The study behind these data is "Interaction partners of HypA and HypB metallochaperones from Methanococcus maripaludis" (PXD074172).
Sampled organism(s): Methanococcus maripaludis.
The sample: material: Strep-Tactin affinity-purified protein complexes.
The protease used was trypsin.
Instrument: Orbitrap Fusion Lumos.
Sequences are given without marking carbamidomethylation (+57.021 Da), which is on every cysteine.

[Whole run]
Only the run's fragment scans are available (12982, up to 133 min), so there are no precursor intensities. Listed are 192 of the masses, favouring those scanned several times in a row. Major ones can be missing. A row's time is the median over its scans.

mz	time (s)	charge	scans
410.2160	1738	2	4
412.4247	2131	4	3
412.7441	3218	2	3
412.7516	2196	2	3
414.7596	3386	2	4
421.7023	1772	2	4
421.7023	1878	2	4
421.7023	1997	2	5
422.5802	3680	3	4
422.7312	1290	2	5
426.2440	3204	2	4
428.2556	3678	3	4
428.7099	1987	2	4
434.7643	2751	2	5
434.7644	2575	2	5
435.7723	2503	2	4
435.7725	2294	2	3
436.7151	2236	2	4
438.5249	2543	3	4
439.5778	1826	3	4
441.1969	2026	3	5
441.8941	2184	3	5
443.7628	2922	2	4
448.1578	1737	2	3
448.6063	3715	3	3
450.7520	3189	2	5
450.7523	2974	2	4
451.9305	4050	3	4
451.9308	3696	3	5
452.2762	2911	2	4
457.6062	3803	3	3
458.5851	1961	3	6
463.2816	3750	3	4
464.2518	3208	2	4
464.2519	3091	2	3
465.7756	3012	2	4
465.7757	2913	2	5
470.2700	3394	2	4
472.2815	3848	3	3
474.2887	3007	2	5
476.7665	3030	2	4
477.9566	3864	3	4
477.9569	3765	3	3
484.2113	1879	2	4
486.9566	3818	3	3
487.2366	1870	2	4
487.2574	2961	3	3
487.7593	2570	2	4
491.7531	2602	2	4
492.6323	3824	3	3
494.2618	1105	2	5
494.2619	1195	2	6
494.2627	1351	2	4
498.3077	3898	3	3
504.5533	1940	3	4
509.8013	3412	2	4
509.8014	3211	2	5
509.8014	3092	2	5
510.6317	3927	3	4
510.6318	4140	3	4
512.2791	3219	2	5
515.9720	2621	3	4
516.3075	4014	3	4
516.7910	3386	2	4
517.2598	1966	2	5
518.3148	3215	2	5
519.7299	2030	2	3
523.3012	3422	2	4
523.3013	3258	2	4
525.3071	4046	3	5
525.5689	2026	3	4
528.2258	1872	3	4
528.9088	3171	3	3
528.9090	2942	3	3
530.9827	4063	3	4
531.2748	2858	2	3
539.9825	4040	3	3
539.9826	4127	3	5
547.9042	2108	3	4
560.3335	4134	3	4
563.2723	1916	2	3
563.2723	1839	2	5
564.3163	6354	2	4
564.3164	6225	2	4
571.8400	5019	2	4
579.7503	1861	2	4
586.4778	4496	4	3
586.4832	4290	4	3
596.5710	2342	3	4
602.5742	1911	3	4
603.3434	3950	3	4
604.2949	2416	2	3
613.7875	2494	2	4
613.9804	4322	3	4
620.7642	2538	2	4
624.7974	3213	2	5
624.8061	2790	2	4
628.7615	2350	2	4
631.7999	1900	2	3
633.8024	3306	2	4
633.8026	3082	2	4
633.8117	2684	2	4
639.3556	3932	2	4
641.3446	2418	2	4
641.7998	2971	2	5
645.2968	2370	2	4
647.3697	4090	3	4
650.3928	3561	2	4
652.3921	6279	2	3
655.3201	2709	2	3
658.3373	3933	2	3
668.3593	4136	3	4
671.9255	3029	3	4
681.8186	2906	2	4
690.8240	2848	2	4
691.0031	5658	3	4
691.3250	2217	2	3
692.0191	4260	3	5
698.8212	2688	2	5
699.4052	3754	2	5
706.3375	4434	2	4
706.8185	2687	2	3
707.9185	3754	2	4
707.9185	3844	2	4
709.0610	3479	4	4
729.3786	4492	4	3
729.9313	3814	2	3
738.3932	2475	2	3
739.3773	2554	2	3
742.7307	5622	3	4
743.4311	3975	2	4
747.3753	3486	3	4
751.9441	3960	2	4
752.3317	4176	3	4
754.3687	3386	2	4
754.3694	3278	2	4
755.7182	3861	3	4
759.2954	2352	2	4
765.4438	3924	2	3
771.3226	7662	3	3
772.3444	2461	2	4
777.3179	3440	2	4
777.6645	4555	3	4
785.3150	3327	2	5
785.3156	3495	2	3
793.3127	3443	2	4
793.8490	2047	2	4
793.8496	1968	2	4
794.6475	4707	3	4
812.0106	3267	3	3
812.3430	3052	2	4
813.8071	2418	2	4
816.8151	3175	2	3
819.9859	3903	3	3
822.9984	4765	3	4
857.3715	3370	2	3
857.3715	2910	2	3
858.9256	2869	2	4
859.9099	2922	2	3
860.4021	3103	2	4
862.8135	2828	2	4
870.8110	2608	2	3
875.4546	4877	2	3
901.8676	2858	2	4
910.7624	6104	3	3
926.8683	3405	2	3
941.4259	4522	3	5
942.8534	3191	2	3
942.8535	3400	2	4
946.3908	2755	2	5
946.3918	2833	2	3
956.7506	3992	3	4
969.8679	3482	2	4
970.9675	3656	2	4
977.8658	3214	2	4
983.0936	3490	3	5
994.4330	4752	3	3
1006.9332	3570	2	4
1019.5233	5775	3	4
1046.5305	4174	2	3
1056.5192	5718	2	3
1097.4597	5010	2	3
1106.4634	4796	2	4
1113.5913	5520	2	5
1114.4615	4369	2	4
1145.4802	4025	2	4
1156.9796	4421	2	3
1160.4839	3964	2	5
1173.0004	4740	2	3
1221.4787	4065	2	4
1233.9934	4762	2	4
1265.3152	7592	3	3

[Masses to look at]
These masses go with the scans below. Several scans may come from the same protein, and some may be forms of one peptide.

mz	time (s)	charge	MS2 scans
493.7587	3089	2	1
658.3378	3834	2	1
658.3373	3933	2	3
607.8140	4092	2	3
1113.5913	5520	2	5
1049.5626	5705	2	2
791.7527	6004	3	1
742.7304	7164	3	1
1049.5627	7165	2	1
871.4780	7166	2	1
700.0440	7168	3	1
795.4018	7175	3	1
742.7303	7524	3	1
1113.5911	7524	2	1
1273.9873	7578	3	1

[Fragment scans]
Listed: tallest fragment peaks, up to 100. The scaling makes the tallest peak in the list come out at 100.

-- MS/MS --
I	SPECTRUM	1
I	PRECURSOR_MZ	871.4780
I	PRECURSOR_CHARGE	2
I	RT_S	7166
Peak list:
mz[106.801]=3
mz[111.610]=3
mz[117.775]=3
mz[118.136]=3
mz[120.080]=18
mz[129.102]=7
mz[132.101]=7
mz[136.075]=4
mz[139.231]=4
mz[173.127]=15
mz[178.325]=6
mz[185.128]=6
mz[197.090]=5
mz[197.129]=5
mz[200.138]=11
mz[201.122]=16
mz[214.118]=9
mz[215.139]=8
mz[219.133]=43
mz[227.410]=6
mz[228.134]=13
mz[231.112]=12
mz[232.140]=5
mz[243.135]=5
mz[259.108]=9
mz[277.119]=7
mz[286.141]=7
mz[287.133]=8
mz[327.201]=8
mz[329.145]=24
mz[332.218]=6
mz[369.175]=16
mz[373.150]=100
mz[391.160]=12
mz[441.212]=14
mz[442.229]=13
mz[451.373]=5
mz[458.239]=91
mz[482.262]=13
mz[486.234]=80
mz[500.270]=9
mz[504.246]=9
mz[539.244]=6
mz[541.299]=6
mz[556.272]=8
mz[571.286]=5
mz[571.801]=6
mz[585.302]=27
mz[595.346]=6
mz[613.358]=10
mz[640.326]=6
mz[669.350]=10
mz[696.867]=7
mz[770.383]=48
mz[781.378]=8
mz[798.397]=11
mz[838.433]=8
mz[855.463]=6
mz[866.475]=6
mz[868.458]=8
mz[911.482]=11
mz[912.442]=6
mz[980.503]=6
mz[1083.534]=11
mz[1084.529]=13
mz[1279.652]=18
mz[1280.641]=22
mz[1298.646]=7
Putative peptide: VNDINLEIGDLTLISL, very strong, 99%
From: Hydrogenase maturation factor HypA (hypA, Q6M0H0)
Assignments: y1 at 132.101; y2 at 219.133; y3 at 332.218; b2 at 214.118; b3 at 329.145; b4 at 442.229; b5 at 556.272; b6 at 669.350; b7 at 798.397; b8 at 911.482; b10 at 1083.534; y2-H2O at 201.122; b2-NH3 at 197.090; b5-NH3 at 539.244; b7-NH3 at 781.378; b12-H2O at 1279.652; b12-NH3 at 1280.641; internal IGD at 286.141; b10+i at 1084.529

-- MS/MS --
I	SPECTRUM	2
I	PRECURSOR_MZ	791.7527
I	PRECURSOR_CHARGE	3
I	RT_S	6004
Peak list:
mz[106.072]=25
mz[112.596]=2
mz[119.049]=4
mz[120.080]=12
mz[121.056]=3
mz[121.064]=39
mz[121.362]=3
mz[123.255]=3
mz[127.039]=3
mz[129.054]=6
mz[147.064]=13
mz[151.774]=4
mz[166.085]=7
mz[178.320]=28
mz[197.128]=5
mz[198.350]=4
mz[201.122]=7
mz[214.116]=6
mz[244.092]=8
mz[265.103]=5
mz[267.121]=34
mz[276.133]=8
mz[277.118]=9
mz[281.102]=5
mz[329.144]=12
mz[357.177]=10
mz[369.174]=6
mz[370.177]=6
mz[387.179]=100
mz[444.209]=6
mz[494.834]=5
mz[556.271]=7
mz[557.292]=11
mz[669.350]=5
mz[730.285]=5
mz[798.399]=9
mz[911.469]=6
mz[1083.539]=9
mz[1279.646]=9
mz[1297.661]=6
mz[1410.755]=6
Compared with scan 1, this peptide measures about 631.29 Da heavier. The peaks in common include that scan's b2, b3, b5, b6, b7, b8 and b10.
Putative peptide: VNDINLEIGDLTLISLDQLQF, very strong, 99%
From: Hydrogenase maturation factor HypA (hypA, Q6M0H0)
Assignments: y1 at 166.085; b2 at 214.116; b3 at 329.144; b5 at 556.271; b6 at 669.350; b7 at 798.399; b8 at 911.469; b10 at 1083.539; b12 at 1297.661; b13 at 1410.755; y2-H2O at 276.133; y2-NH3 at 277.118; b12-H2O at 1279.646; internal NLE at 357.177; internal SLDQ at 444.209; immonium F at 120.080

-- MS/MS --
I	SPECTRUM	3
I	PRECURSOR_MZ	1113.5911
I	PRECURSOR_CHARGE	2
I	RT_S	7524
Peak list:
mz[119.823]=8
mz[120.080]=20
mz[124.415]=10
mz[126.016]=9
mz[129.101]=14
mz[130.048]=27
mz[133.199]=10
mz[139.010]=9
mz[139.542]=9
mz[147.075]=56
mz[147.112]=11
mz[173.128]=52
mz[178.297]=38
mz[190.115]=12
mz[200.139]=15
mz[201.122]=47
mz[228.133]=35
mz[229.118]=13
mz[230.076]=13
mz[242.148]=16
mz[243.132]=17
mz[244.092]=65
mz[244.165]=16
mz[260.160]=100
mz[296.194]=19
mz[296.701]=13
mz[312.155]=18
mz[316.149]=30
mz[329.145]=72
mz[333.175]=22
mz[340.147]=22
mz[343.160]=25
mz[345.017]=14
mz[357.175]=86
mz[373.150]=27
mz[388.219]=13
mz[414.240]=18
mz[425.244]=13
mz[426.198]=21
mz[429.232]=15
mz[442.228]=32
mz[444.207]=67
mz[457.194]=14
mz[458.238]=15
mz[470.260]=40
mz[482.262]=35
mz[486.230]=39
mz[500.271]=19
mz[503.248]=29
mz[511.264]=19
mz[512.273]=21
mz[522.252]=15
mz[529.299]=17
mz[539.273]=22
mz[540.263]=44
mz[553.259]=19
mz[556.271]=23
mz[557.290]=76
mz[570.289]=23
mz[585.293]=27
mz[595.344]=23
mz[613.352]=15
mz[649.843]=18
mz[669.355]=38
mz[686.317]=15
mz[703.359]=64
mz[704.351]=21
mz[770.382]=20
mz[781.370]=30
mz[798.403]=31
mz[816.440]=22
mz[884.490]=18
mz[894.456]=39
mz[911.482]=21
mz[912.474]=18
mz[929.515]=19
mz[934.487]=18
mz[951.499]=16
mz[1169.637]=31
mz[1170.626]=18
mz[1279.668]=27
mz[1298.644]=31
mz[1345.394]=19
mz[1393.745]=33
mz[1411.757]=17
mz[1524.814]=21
Against scan 2, this peptide measures about 147.07 Da lighter. Recurring here: that scan's b3, b5, b6, b7 and b8.
Putative peptide: VNDINLEIGDLTLISLDQLQ, very strong, 99%
From: Hydrogenase maturation factor HypA (hypA, Q6M0H0)
Assignments: y1 at 147.075; y2 at 260.160; y3 at 388.219; y4 at 503.248; y6 at 703.359; y7 at 816.440; b3 at 329.145; b4 at 442.228; b5 at 556.271; b6 at 669.355; b7 at 798.403; b8 at 911.482; y1-NH3 at 130.048; y2-H2O at 242.148; y2-NH3 at 243.132; y13-NH3 at 1411.757; b7-NH3 at 781.370; b8-NH3 at 894.456; internal SLD at 316.149; internal NDI at 343.160; internal NLE at 357.175; internal ISLD at 429.232; internal SLDQ at 444.207; internal INLE at 470.260

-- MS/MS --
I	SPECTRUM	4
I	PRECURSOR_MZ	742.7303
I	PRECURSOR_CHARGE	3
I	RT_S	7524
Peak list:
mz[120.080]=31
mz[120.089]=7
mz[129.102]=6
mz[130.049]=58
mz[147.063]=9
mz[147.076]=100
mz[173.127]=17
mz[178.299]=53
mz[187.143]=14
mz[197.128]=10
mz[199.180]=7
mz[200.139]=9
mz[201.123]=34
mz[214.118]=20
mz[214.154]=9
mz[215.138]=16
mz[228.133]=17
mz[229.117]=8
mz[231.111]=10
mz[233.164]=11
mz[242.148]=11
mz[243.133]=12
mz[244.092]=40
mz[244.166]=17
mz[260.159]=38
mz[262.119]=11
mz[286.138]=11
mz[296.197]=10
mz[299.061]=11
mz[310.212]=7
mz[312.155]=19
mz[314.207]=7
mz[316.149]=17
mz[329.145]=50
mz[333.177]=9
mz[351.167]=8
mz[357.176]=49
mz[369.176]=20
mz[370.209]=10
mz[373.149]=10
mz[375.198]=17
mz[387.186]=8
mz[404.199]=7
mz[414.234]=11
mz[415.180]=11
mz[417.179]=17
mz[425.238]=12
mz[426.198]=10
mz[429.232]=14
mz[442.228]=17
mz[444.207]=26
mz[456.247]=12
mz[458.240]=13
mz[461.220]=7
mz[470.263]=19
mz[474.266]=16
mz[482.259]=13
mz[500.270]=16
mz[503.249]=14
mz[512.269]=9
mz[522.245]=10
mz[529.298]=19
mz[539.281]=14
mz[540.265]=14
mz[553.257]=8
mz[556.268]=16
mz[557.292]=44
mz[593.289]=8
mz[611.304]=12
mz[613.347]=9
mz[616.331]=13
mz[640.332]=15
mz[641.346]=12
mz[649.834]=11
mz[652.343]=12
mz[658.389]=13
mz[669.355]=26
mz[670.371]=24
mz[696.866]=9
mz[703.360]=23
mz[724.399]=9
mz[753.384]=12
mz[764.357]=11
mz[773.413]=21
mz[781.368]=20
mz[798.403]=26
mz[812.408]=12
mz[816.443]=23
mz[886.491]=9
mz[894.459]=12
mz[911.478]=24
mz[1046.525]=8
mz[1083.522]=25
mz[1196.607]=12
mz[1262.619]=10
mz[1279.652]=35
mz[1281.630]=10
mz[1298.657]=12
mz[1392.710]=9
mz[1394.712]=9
Same neutral mass as scan 3, at another charge and at about the same time. Shared peaks include scan 3's b6, b7, b8, y1, y2, y4, y6 and y7.
Putative peptide: VNDINLEIGDLTLISLDQLQ, very strong, 99%
From: Hydrogenase maturation factor HypA (hypA, Q6M0H0)
Assignments: y1 at 147.076; y2 at 260.159; y4 at 503.249; y5 at 616.331; y6 at 703.360; y7 at 816.443; b2 at 214.118; b3 at 329.145; b4 at 442.228; b5 at 556.268; b6 at 669.355; b7 at 798.403; b8 at 911.478; b10 at 1083.522; b11 at 1196.607; y1-NH3 at 130.049; y2-H2O at 242.148; y2-NH3 at 243.133; y3-H2O at 370.209; b7-NH3 at 781.368; b8-NH3 at 894.459; b12-H2O at 1279.652; a4 at 414.234; internal IGD at 286.138; internal LIS-H2O at 296.197; internal LIS at 314.207; internal SLD at 316.149; internal NLE at 357.176; internal GDLT at 387.186; internal EIGD at 415.180; internal ISLD at 429.232; internal SLDQ at 444.207; internal INLE at 470.263

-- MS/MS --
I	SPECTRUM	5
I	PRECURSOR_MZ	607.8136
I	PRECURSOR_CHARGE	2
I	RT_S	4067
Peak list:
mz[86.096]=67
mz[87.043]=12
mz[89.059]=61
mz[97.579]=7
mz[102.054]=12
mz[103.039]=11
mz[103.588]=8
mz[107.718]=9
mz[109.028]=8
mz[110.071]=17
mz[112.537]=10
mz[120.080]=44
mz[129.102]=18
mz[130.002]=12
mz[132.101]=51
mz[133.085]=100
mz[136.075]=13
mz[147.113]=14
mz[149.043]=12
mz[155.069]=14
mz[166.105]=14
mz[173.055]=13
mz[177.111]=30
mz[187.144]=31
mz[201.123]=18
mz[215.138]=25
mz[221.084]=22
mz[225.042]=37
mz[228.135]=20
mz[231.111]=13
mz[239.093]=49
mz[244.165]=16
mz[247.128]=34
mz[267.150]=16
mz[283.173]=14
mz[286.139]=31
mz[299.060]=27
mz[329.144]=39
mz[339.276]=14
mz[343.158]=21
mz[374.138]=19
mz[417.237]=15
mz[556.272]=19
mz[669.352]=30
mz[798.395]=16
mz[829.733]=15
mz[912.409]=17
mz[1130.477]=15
Relative to scan 1, the neutral mass is about 527.33 Da lighter. Shared peaks include that scan's b3, b5, b6, b7 and y1.
Putative peptide: VNDINLEIGDL, very strong, 99%
From: Hydrogenase maturation factor HypA (hypA, Q6M0H0)
Assignments: y1 at 132.101; y2 at 247.128; y4 at 417.237; b3 at 329.144; b5 at 556.272; b6 at 669.352; b7 at 798.395; y3-H2O at 286.139; internal NDI at 343.158; immonium L/I at 86.096; immonium E at 102.054

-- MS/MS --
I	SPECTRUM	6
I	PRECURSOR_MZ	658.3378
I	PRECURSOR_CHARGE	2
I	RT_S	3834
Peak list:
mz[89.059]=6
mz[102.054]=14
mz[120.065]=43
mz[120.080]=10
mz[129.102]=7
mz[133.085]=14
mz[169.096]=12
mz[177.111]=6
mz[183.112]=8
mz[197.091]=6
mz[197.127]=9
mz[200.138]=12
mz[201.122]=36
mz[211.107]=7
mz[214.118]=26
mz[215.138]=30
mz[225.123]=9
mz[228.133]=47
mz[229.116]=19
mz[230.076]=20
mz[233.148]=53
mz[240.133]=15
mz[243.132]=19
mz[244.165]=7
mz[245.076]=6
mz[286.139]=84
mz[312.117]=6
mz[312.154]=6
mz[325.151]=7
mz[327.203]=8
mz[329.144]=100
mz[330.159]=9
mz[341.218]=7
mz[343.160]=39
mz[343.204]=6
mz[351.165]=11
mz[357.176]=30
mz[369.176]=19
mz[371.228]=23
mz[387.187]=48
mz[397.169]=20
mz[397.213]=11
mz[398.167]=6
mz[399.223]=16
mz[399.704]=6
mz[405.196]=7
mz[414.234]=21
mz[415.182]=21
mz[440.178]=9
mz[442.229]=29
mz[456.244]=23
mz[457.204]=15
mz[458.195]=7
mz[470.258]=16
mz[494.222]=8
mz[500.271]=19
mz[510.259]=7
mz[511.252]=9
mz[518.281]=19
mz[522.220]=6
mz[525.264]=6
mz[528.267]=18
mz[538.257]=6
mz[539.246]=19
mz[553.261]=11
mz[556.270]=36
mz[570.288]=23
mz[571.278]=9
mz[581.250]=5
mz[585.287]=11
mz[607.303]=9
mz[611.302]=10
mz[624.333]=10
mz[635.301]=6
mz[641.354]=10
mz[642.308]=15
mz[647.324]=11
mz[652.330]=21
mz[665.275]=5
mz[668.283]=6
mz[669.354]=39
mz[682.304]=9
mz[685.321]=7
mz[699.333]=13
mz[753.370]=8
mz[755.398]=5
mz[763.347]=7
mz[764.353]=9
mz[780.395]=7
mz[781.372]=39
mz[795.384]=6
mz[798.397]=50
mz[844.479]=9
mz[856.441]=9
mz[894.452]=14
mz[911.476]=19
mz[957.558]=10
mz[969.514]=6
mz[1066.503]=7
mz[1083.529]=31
Relative to scan 5, the neutral mass is about 101.05 Da heavier. The peaks in common include that scan's b3, b5, b6 and b7. Moved by the same mass: that scan's y1 to 233.148 (y2 here), y4 to 518.281 (y5 here).
Putative peptide: VNDINLEIGDLT, very strong, 99%
From: Hydrogenase maturation factor HypA (hypA, Q6M0H0)
Assignments: y1 at 120.065; y2 at 233.148; y4 at 405.196; y5 at 518.281; y6 at 647.324; b2 at 214.118; b3 at 329.144; b4 at 442.229; b5 at 556.270; b6 at 669.354; b7 at 798.397; b8 at 911.476; b10 at 1083.529; y1-H2O at 102.054; y2-H2O at 215.138; y4-H2O at 387.187; y5-H2O at 500.271; y8-H2O at 856.441; y9-H2O at 969.514; b2-NH3 at 197.091; b3-NH3 at 312.117; b5-H2O at 538.257; b5-NH3 at 539.246; b6-NH3 at 652.330; b7-NH3 at 781.372; b8-NH3 at 894.452; b10-NH3 at 1066.503; a4 at 414.234; internal IN-CO at 200.138; internal DI-CO at 201.122; internal LE-H2O at 225.123; internal IN at 228.133; internal DI at 229.116; internal ND at 230.076; internal LE at 243.132; internal IGD at 286.139; internal INL at 341.218; internal NDI at 343.160; internal NLE at 357.176; internal IGDL at 399.223; internal EIGD at 415.182; internal DINL at 456.244; internal NDIN at 457.204; internal INLE at 470.258

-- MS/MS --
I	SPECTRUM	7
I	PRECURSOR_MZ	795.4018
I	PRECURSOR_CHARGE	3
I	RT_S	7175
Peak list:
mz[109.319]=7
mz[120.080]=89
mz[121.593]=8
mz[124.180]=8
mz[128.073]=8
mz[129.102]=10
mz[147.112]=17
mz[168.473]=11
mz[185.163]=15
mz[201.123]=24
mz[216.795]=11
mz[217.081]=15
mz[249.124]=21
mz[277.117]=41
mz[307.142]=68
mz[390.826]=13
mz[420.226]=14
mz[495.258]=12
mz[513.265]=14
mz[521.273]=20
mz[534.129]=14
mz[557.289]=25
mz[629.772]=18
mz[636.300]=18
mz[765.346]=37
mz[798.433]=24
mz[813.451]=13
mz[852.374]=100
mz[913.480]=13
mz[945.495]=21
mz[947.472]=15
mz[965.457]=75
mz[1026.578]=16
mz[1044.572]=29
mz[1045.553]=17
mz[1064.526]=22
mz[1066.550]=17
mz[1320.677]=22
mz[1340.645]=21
Putative peptide: ISLDQLQFVFEVISEDTICK, very strong, 99%
From: Hydrogenase maturation factor HypA (hypA, Q6M0H0)
Assignments: y1 at 147.112; y2 at 307.142; y3 at 420.226; y4 at 521.273; y5 at 636.300; y6 at 765.346; y7 at 852.374; y8 at 965.457; y9 at 1064.526; y11 at 1340.645; b2 at 201.123; b5 at 557.289; b7 at 798.433; b8 at 945.495; b9 at 1044.572; b11 at 1320.677; y1-H2O at 129.102; internal SE at 217.081; internal FE-CO at 249.124; internal FE at 277.117; immonium F at 120.080

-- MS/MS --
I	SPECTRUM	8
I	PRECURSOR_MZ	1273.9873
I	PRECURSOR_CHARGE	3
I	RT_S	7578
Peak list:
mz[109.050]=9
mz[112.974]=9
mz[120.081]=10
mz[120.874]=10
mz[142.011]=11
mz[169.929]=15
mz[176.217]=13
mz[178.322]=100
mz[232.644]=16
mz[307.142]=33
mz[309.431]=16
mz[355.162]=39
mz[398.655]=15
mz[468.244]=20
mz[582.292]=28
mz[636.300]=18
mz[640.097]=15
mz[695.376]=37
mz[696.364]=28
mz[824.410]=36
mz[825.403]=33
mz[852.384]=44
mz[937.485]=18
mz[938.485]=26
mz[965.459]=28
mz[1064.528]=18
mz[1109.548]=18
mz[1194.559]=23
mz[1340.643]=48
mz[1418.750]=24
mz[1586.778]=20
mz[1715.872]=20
Putative peptide: (+26.02)-VNDINLEIGDLTLISLDQLQFVFEVISEDTICK, weak, 40%
From: Hydrogenase maturation factor HypA (hypA, Q6M0H0), if the peptide is right
Assignments: y2 at 307.142; y5 at 636.300; y7 at 852.384; y8 at 965.459; y9 at 1064.528; y11 at 1340.643; y13 at 1586.778; b3 at 355.162; b4 at 468.244; b5 at 582.292; b6 at 695.376; b7 at 824.410; b8 at 937.485; b10 at 1109.548; b13-H2O at 1418.750; immonium F at 120.081

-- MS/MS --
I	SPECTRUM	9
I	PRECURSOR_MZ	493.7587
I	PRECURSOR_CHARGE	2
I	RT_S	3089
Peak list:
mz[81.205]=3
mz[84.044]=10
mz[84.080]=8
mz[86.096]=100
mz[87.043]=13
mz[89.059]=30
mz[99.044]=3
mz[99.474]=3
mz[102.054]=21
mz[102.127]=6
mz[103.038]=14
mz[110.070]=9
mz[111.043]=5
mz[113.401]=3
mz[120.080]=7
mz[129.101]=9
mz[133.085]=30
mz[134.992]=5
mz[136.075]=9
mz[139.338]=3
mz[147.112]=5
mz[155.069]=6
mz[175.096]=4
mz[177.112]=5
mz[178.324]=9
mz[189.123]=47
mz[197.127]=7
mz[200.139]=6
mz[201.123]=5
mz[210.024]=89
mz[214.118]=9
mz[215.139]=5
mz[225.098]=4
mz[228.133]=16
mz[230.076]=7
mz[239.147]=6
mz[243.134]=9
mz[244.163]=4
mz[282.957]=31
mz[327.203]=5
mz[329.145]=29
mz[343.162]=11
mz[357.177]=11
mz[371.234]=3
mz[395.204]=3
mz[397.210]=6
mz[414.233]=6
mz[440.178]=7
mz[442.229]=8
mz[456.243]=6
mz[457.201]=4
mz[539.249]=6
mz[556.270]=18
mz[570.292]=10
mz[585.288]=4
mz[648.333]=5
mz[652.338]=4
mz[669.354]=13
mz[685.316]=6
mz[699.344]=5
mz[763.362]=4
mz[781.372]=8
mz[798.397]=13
Against scan 5, the neutral mass is about 228.11 Da lighter. Shared peaks include that scan's b3, b5, b6 and b7. Shifted by that mass: scan 5's y4 to 189.123 (y2 here).
Putative peptide: VNDINLEIG, very strong, 99%
From: Hydrogenase maturation factor HypA (hypA, Q6M0H0)
Assignments: y2 at 189.123; b2 at 214.118; b3 at 329.145; b4 at 442.229; b5 at 556.270; b6 at 669.354; b7 at 798.397; b5-NH3 at 539.249; b7-NH3 at 781.372; a4 at 414.233; internal NDI at 343.162; internal NLE at 357.177; internal DINL at 456.243; internal NDIN at 457.201; immonium E-H2O at 84.044; immonium L/I at 86.096; immonium E at 102.054

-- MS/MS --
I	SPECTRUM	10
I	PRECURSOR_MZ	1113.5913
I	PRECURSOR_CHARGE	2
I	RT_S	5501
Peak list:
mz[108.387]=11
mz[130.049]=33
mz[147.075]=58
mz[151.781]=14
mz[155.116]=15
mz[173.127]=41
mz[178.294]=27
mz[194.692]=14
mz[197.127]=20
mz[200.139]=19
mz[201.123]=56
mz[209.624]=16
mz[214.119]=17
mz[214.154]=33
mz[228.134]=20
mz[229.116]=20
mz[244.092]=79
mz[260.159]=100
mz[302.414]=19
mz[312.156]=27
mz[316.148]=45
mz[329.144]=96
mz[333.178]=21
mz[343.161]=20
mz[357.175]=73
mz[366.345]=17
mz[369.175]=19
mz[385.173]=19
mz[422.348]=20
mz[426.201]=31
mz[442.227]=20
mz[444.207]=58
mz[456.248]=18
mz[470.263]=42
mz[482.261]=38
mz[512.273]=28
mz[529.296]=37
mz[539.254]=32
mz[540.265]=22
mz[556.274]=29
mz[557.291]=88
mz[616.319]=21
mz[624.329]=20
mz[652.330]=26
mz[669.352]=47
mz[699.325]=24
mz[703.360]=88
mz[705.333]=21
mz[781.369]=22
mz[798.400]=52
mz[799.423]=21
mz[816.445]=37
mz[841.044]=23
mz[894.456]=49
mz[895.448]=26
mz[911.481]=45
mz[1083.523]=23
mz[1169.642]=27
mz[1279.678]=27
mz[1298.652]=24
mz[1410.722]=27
The same precursor as scan 3, but 34 min earlier. Shared peaks include that scan's b5, b6, b7, b8, y1, y2, y6 and y7.
Putative peptide: VNDINLEIGDLTLISLDQLQ, very strong, 99%
From: Hydrogenase maturation factor HypA (hypA, Q6M0H0)
Assignments: y1 at 147.075; y2 at 260.159; y5 at 616.319; y6 at 703.360; y7 at 816.445; b2 at 214.119; b3 at 329.144; b4 at 442.227; b5 at 556.274; b6 at 669.352; b7 at 798.400; b8 at 911.481; b10 at 1083.523; b13 at 1410.722; y1-NH3 at 130.049; y7-NH3 at 799.423; b5-NH3 at 539.254; b6-NH3 at 652.330; b7-NH3 at 781.369; b8-NH3 at 894.456; internal IS-CO at 173.127; internal IN-CO at 200.139; internal IS at 201.123; internal IN at 228.134; internal DI at 229.116; internal DQ at 244.092; internal SLD at 316.148; internal NDI at 343.161; internal NLE at 357.175; internal SLDQ at 444.207

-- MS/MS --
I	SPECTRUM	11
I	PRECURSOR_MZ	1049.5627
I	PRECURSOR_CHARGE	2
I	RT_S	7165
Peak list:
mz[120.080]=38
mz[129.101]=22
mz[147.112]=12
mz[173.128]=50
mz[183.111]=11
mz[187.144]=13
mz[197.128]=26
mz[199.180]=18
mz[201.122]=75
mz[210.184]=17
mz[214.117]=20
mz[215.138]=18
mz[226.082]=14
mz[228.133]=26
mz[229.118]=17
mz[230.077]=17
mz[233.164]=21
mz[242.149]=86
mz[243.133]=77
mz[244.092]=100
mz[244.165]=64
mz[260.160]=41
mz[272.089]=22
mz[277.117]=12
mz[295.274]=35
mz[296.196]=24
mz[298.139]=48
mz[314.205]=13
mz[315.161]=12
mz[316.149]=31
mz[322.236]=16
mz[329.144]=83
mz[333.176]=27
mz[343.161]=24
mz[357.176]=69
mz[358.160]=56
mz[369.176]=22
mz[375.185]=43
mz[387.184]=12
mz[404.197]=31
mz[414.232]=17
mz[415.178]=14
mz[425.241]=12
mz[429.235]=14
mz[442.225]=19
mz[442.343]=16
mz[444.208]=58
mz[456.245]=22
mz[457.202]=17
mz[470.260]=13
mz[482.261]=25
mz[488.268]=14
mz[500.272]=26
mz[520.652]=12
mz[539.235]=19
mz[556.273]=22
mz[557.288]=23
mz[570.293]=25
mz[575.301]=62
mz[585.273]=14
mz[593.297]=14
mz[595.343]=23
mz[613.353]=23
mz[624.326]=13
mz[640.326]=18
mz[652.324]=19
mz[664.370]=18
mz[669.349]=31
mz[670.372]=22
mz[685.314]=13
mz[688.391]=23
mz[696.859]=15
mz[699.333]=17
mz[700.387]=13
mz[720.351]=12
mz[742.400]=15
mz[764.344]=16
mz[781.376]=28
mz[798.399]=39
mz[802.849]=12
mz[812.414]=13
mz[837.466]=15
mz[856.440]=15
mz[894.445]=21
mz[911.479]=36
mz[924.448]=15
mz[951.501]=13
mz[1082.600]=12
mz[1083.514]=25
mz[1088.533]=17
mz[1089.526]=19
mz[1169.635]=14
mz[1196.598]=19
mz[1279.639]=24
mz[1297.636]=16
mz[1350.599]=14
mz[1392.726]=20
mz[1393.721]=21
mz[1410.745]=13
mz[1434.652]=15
Against scan 3, this peptide measures about 128.06 Da lighter. Recurring here: that scan's b3, b4, b5, b6, b7 and b8. Shifted by that mass: that scan's y3 to 260.160 (y2 here), y4 to 375.185 (y3 here), y6 to 575.301 (y5 here), y7 to 688.391 (y6 here).
Putative peptide: VNDINLEIGDLTLISLDQL, very strong, 99%
From: Hydrogenase maturation factor HypA (hypA, Q6M0H0)
Assignments: y2 at 260.160; y3 at 375.185; y4 at 488.268; y5 at 575.301; y6 at 688.391; b2 at 214.117; b3 at 329.144; b4 at 442.225; b5 at 556.273; b6 at 669.349; b7 at 798.399; b8 at 911.479; b10 at 1083.514; b11 at 1196.598; b12 at 1297.636; b13 at 1410.745; y2-H2O at 242.149; y2-NH3 at 243.133; y3-H2O at 357.176; y3-NH3 at 358.160; y4-H2O at 470.260; y5-H2O at 557.288; y6-H2O at 670.372; y11-H2O at 1169.635; b5-NH3 at 539.235; b6-NH3 at 652.324; b7-NH3 at 781.376; b8-NH3 at 894.445; b12-H2O at 1279.639; b13-H2O at 1392.726; b13-NH3 at 1393.721; a4 at 414.232; internal LIS-H2O at 296.196; internal SLD-H2O at 298.139; internal LIS at 314.205; internal SLD at 316.149; internal NDI at 343.161; internal GDLT at 387.184; internal EIGD at 415.178; internal ISLD at 429.235; internal SLDQ at 444.208; internal DINL at 456.245; internal NDIN at 457.202

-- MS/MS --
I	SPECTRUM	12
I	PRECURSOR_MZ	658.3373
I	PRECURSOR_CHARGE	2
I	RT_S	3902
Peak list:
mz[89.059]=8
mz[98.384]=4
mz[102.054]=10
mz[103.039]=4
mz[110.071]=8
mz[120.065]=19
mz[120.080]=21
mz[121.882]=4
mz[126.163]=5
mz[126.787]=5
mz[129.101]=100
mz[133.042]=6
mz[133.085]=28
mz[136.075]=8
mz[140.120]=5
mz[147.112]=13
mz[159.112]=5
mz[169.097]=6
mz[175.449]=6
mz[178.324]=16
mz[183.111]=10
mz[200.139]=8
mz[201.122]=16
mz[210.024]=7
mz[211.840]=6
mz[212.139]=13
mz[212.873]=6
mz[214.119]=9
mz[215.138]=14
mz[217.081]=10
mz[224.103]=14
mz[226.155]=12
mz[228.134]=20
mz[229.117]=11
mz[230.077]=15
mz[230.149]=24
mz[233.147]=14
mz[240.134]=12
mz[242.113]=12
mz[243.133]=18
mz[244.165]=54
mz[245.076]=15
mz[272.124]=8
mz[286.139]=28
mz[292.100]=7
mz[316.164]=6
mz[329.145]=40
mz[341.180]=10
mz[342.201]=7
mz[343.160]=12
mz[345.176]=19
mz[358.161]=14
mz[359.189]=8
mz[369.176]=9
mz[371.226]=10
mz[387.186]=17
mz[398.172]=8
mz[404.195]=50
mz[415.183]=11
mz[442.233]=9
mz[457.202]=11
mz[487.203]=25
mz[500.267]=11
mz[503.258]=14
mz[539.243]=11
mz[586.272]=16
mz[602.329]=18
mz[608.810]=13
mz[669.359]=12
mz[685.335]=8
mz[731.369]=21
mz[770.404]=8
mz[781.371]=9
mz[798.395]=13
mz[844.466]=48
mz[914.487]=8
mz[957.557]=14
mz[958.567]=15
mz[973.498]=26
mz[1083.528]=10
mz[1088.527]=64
The same precursor as scan 6. Recurring here: that scan's b2, b3, b4, b6, b7, b10, y1 and y2.
Putative peptide: VNDINLEIGDLT, very strong, 99%
From: Hydrogenase maturation factor HypA (hypA, Q6M0H0)
Assignments: y1 at 120.065; y2 at 233.147; b2 at 214.119; b3 at 329.145; b4 at 442.233; b6 at 669.359; b7 at 798.395; b10 at 1083.528; y1-H2O at 102.054; y2-H2O at 215.138; y4-H2O at 387.186; y5-H2O at 500.267; b5-NH3 at 539.243; b7-NH3 at 781.371; a7 at 770.404

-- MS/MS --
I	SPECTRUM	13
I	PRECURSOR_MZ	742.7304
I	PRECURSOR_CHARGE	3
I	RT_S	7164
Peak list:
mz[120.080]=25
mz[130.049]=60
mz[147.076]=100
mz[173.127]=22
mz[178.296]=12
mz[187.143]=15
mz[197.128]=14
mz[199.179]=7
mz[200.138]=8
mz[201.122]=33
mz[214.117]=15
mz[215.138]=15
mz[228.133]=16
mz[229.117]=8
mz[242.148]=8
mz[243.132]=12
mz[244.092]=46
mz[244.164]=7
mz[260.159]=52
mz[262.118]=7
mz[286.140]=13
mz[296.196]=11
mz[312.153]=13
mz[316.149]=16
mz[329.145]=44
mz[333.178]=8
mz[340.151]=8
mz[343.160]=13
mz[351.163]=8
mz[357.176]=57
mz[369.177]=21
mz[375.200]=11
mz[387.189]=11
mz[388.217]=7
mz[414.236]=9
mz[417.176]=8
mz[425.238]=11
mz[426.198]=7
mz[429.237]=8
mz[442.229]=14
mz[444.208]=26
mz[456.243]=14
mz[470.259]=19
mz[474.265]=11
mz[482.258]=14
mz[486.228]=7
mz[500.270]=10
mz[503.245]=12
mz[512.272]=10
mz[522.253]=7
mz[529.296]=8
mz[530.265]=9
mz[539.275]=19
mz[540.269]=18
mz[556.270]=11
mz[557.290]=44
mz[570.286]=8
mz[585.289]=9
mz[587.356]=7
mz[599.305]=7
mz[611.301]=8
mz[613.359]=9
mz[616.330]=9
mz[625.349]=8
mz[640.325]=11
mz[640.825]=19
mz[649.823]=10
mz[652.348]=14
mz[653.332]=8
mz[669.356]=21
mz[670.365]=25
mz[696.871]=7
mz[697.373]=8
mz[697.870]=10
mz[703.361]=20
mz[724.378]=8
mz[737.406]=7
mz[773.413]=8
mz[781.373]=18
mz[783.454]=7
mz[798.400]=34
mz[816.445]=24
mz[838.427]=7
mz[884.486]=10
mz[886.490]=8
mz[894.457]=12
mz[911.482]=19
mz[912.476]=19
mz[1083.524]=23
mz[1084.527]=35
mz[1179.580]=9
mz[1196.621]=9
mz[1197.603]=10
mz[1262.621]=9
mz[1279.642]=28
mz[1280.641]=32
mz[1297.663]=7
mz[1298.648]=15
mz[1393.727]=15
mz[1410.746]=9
The same precursor as scan 4, but 6 min earlier. Shared peaks include scan 4's b10, b11, y1, y2, y4, y5, y6 and y7.
Putative peptide: VNDINLEIGDLTLISLDQLQ, very strong, 99%
From: Hydrogenase maturation factor HypA (hypA, Q6M0H0)
Assignments: y1 at 147.076; y2 at 260.159; y3 at 388.217; y4 at 503.245; y5 at 616.330; y6 at 703.361; y7 at 816.445; b2 at 214.117; b3 at 329.145; b4 at 442.229; b5 at 556.270; b6 at 669.356; b7 at 798.400; b8 at 911.482; b10 at 1083.524; b11 at 1196.621; b12 at 1297.663; b13 at 1410.746; y1-NH3 at 130.049; y2-H2O at 242.148; y2-NH3 at 243.132; y5-NH3 at 599.305; b7-NH3 at 781.373; b8-NH3 at 894.457; b11-NH3 at 1179.580; b12-H2O at 1279.642; b12-NH3 at 1280.641; b13-NH3 at 1393.727; a4 at 414.236; internal IGD at 286.140; internal SLD at 316.149; internal NDI at 343.160; internal NLE at 357.176; internal GDLT at 387.189; internal ISLD at 429.237; internal SLDQ at 444.208; internal DINL at 456.243; internal INLE at 470.259

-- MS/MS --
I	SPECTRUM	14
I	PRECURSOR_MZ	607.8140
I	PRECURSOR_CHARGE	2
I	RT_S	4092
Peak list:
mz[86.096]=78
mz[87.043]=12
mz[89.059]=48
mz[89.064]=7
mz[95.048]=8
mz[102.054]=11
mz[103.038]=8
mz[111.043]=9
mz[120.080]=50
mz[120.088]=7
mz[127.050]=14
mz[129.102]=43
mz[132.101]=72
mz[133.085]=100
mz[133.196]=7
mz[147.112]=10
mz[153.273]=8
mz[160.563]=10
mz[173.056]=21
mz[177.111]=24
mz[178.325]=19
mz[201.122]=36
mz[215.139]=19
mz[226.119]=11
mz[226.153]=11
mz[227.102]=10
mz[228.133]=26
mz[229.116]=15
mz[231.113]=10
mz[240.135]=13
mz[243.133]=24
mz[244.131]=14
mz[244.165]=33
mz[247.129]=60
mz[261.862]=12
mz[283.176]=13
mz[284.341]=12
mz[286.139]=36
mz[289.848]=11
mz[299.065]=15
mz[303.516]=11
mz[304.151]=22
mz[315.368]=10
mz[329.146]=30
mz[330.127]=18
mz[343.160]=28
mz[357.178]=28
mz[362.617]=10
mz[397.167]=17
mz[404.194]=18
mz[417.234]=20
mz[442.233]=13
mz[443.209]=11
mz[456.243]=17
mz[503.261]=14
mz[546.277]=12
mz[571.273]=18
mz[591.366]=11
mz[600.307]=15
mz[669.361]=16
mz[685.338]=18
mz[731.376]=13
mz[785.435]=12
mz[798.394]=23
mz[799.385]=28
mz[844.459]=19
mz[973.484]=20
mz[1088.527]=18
The same precursor as scan 5 and at about the same time. Recurring here: that scan's b3, b6, b7, y1, y2 and y4.
Putative peptide: VNDINLEIGDL, very strong, 99%
From: Hydrogenase maturation factor HypA (hypA, Q6M0H0)
Assignments: y1 at 132.101; y2 at 247.129; y3 at 304.151; y4 at 417.234; y5 at 546.277; b3 at 329.146; b4 at 442.233; b6 at 669.361; b7 at 798.394; y2-H2O at 229.116; y3-H2O at 286.139; internal NDI at 343.160; internal NLE at 357.178; internal DINL at 456.243; immonium L/I at 86.096; immonium E at 102.054

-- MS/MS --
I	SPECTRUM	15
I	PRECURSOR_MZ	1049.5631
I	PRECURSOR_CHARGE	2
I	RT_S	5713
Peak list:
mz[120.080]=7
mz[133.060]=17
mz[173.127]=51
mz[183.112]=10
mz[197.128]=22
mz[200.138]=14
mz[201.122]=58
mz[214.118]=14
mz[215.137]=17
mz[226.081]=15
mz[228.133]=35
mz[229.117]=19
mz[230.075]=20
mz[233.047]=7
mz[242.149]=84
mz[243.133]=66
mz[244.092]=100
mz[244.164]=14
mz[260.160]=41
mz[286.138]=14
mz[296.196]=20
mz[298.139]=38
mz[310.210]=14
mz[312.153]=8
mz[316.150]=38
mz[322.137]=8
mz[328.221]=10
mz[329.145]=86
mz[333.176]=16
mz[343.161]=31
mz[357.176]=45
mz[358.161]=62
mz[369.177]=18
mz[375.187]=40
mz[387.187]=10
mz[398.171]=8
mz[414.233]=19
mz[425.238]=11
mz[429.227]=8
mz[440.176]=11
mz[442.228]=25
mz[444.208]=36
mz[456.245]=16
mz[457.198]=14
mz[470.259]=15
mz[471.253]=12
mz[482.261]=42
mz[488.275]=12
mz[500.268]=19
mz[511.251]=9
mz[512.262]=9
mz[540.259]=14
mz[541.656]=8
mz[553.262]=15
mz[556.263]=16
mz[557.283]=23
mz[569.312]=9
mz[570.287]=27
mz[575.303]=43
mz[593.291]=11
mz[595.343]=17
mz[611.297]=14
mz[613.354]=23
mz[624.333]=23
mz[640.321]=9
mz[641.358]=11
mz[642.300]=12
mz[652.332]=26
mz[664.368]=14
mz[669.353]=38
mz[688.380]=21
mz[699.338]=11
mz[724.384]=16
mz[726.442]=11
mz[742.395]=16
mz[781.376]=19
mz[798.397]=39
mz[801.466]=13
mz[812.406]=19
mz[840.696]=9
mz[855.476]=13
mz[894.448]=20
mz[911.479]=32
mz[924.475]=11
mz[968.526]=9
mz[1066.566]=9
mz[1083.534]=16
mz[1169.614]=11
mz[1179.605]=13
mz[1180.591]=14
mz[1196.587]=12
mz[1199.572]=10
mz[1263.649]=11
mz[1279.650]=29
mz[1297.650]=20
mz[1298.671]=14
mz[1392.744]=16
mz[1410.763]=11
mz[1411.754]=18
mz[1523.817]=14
Same precursor as scan 11, but 24 min earlier. The peaks in common include that scan's b10, b12, b13, y2, y3, y4, y5 and y6.
Putative peptide: VNDINLEIGDLTLISLDQL, very strong, 99%
From: Hydrogenase maturation factor HypA (hypA, Q6M0H0)
Assignments: y2 at 260.160; y3 at 375.187; y4 at 488.275; y5 at 575.303; y6 at 688.380; y7 at 801.466; b2 at 214.118; b3 at 329.145; b4 at 442.228; b5 at 556.263; b6 at 669.353; b7 at 798.397; b8 at 911.479; b10 at 1083.534; b12 at 1297.650; b13 at 1410.763; b14 at 1523.817; y2-H2O at 242.149; y2-NH3 at 243.133; y3-H2O at 357.176; y3-NH3 at 358.161; y4-H2O at 470.259; y5-H2O at 557.283; y13-H2O at 1411.754; b6-NH3 at 652.332; b7-NH3 at 781.376; b8-NH3 at 894.448; b11-NH3 at 1179.605; b12-H2O at 1279.650; b13-H2O at 1392.744; a4 at 414.233; a6 at 641.358; internal IGD at 286.138; internal SLD-H2O at 298.139; internal LTL-H2O at 310.210; internal SLD at 316.150; internal LTL at 328.221; internal NDI at 343.161; internal GDLT at 387.187; internal SLDQ at 444.208; internal DINL at 456.245

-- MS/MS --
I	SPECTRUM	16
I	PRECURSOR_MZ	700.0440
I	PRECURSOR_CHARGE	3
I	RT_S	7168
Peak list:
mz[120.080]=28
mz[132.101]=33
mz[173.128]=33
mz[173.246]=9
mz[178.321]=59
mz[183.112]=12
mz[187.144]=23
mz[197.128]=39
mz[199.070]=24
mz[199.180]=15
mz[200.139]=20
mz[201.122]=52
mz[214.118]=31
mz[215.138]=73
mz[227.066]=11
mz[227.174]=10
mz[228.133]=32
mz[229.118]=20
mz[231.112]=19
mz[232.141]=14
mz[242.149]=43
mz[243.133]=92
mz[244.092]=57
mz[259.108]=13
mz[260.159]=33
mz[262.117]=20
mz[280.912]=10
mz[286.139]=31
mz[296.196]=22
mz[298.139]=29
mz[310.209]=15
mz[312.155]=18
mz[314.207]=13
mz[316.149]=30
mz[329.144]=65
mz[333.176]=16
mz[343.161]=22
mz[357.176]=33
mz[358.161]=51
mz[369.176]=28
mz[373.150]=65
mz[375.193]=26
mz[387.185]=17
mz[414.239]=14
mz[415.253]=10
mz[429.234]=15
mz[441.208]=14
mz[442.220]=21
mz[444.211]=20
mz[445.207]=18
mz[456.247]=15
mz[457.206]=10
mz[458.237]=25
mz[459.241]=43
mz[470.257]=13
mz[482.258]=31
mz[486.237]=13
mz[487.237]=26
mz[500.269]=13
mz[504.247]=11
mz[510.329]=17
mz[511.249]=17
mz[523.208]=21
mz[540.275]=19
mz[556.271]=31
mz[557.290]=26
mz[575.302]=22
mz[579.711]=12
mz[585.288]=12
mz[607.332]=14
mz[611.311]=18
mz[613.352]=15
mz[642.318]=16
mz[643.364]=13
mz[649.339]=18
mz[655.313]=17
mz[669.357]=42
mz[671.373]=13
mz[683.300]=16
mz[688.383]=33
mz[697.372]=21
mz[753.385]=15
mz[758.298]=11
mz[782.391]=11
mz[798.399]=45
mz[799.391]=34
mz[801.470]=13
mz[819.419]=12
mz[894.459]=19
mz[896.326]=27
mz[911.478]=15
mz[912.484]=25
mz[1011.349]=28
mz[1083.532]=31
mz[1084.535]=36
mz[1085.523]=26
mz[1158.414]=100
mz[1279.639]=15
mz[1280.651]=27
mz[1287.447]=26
The same neutral mass as scan 11, at another charge and at about the same time. The peaks in common include scan 11's b6, b7, b8, b10, y2, y3, y5 and y6.
Putative peptide: VNDINLEIGDLTLISLDQL, very strong, 99%
From: Hydrogenase maturation factor HypA (hypA, Q6M0H0)
Assignments: y1 at 132.101; y2 at 260.159; y3 at 375.193; y5 at 575.302; y6 at 688.383; y7 at 801.470; b2 at 214.118; b3 at 329.144; b5 at 556.271; b6 at 669.357; b7 at 798.399; b8 at 911.478; b10 at 1083.532; y2-H2O at 242.149; y2-NH3 at 243.133; y3-H2O at 357.176; y3-NH3 at 358.161; y4-H2O at 470.257; y5-H2O at 557.290; b8-NH3 at 894.459; b12-H2O at 1279.639; b12-NH3 at 1280.651; internal IGD at 286.139; internal LIS-H2O at 296.196; internal SLD-H2O at 298.139; internal LIS at 314.207; internal SLD at 316.149; internal NDI at 343.161; internal GDLT at 387.185; internal TLIS at 415.253; internal ISLD at 429.234; internal SLDQ at 444.211; internal DINL at 456.247; internal NDIN at 457.206; b10+i at 1084.535

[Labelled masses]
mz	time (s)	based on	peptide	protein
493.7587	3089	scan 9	VNDINLEIG	hypA
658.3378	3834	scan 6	VNDINLEIGDLT	hypA
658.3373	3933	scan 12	VNDINLEIGDLT	hypA
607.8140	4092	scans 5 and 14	VNDINLEIGDL	hypA
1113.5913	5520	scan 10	VNDINLEIGDLTLISLDQLQ	hypA
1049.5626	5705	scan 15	VNDINLEIGDLTLISLDQL	hypA
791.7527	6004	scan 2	VNDINLEIGDLTLISLDQLQF	hypA
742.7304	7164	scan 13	VNDINLEIGDLTLISLDQLQ	hypA
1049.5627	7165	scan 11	VNDINLEIGDLTLISLDQL	hypA
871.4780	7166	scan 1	VNDINLEIGDLTLISL	hypA
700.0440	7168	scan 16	VNDINLEIGDLTLISLDQL	hypA
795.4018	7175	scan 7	ISLDQLQFVFEVISEDTICK	hypA
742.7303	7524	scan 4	VNDINLEIGDLTLISLDQLQ	hypA
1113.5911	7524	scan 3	VNDINLEIGDLTLISLDQLQ	hypA
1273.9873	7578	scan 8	(+26.02)-VNDINLEIGDLTLISLDQLQFVFEVISEDTICK (only a guess)	hypA, if the peptide is right

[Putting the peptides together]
- Scans 1, 2, 3, 4, 5, 6, 7, 9, 10, 11, 12, 13, 14, 15 and 16: 8 peptides of Hydrogenase maturation factor HypA (hypA, Q6M0H0). These scans cover residues 31-63 of its 126 residues. Scan 8 may belong here too.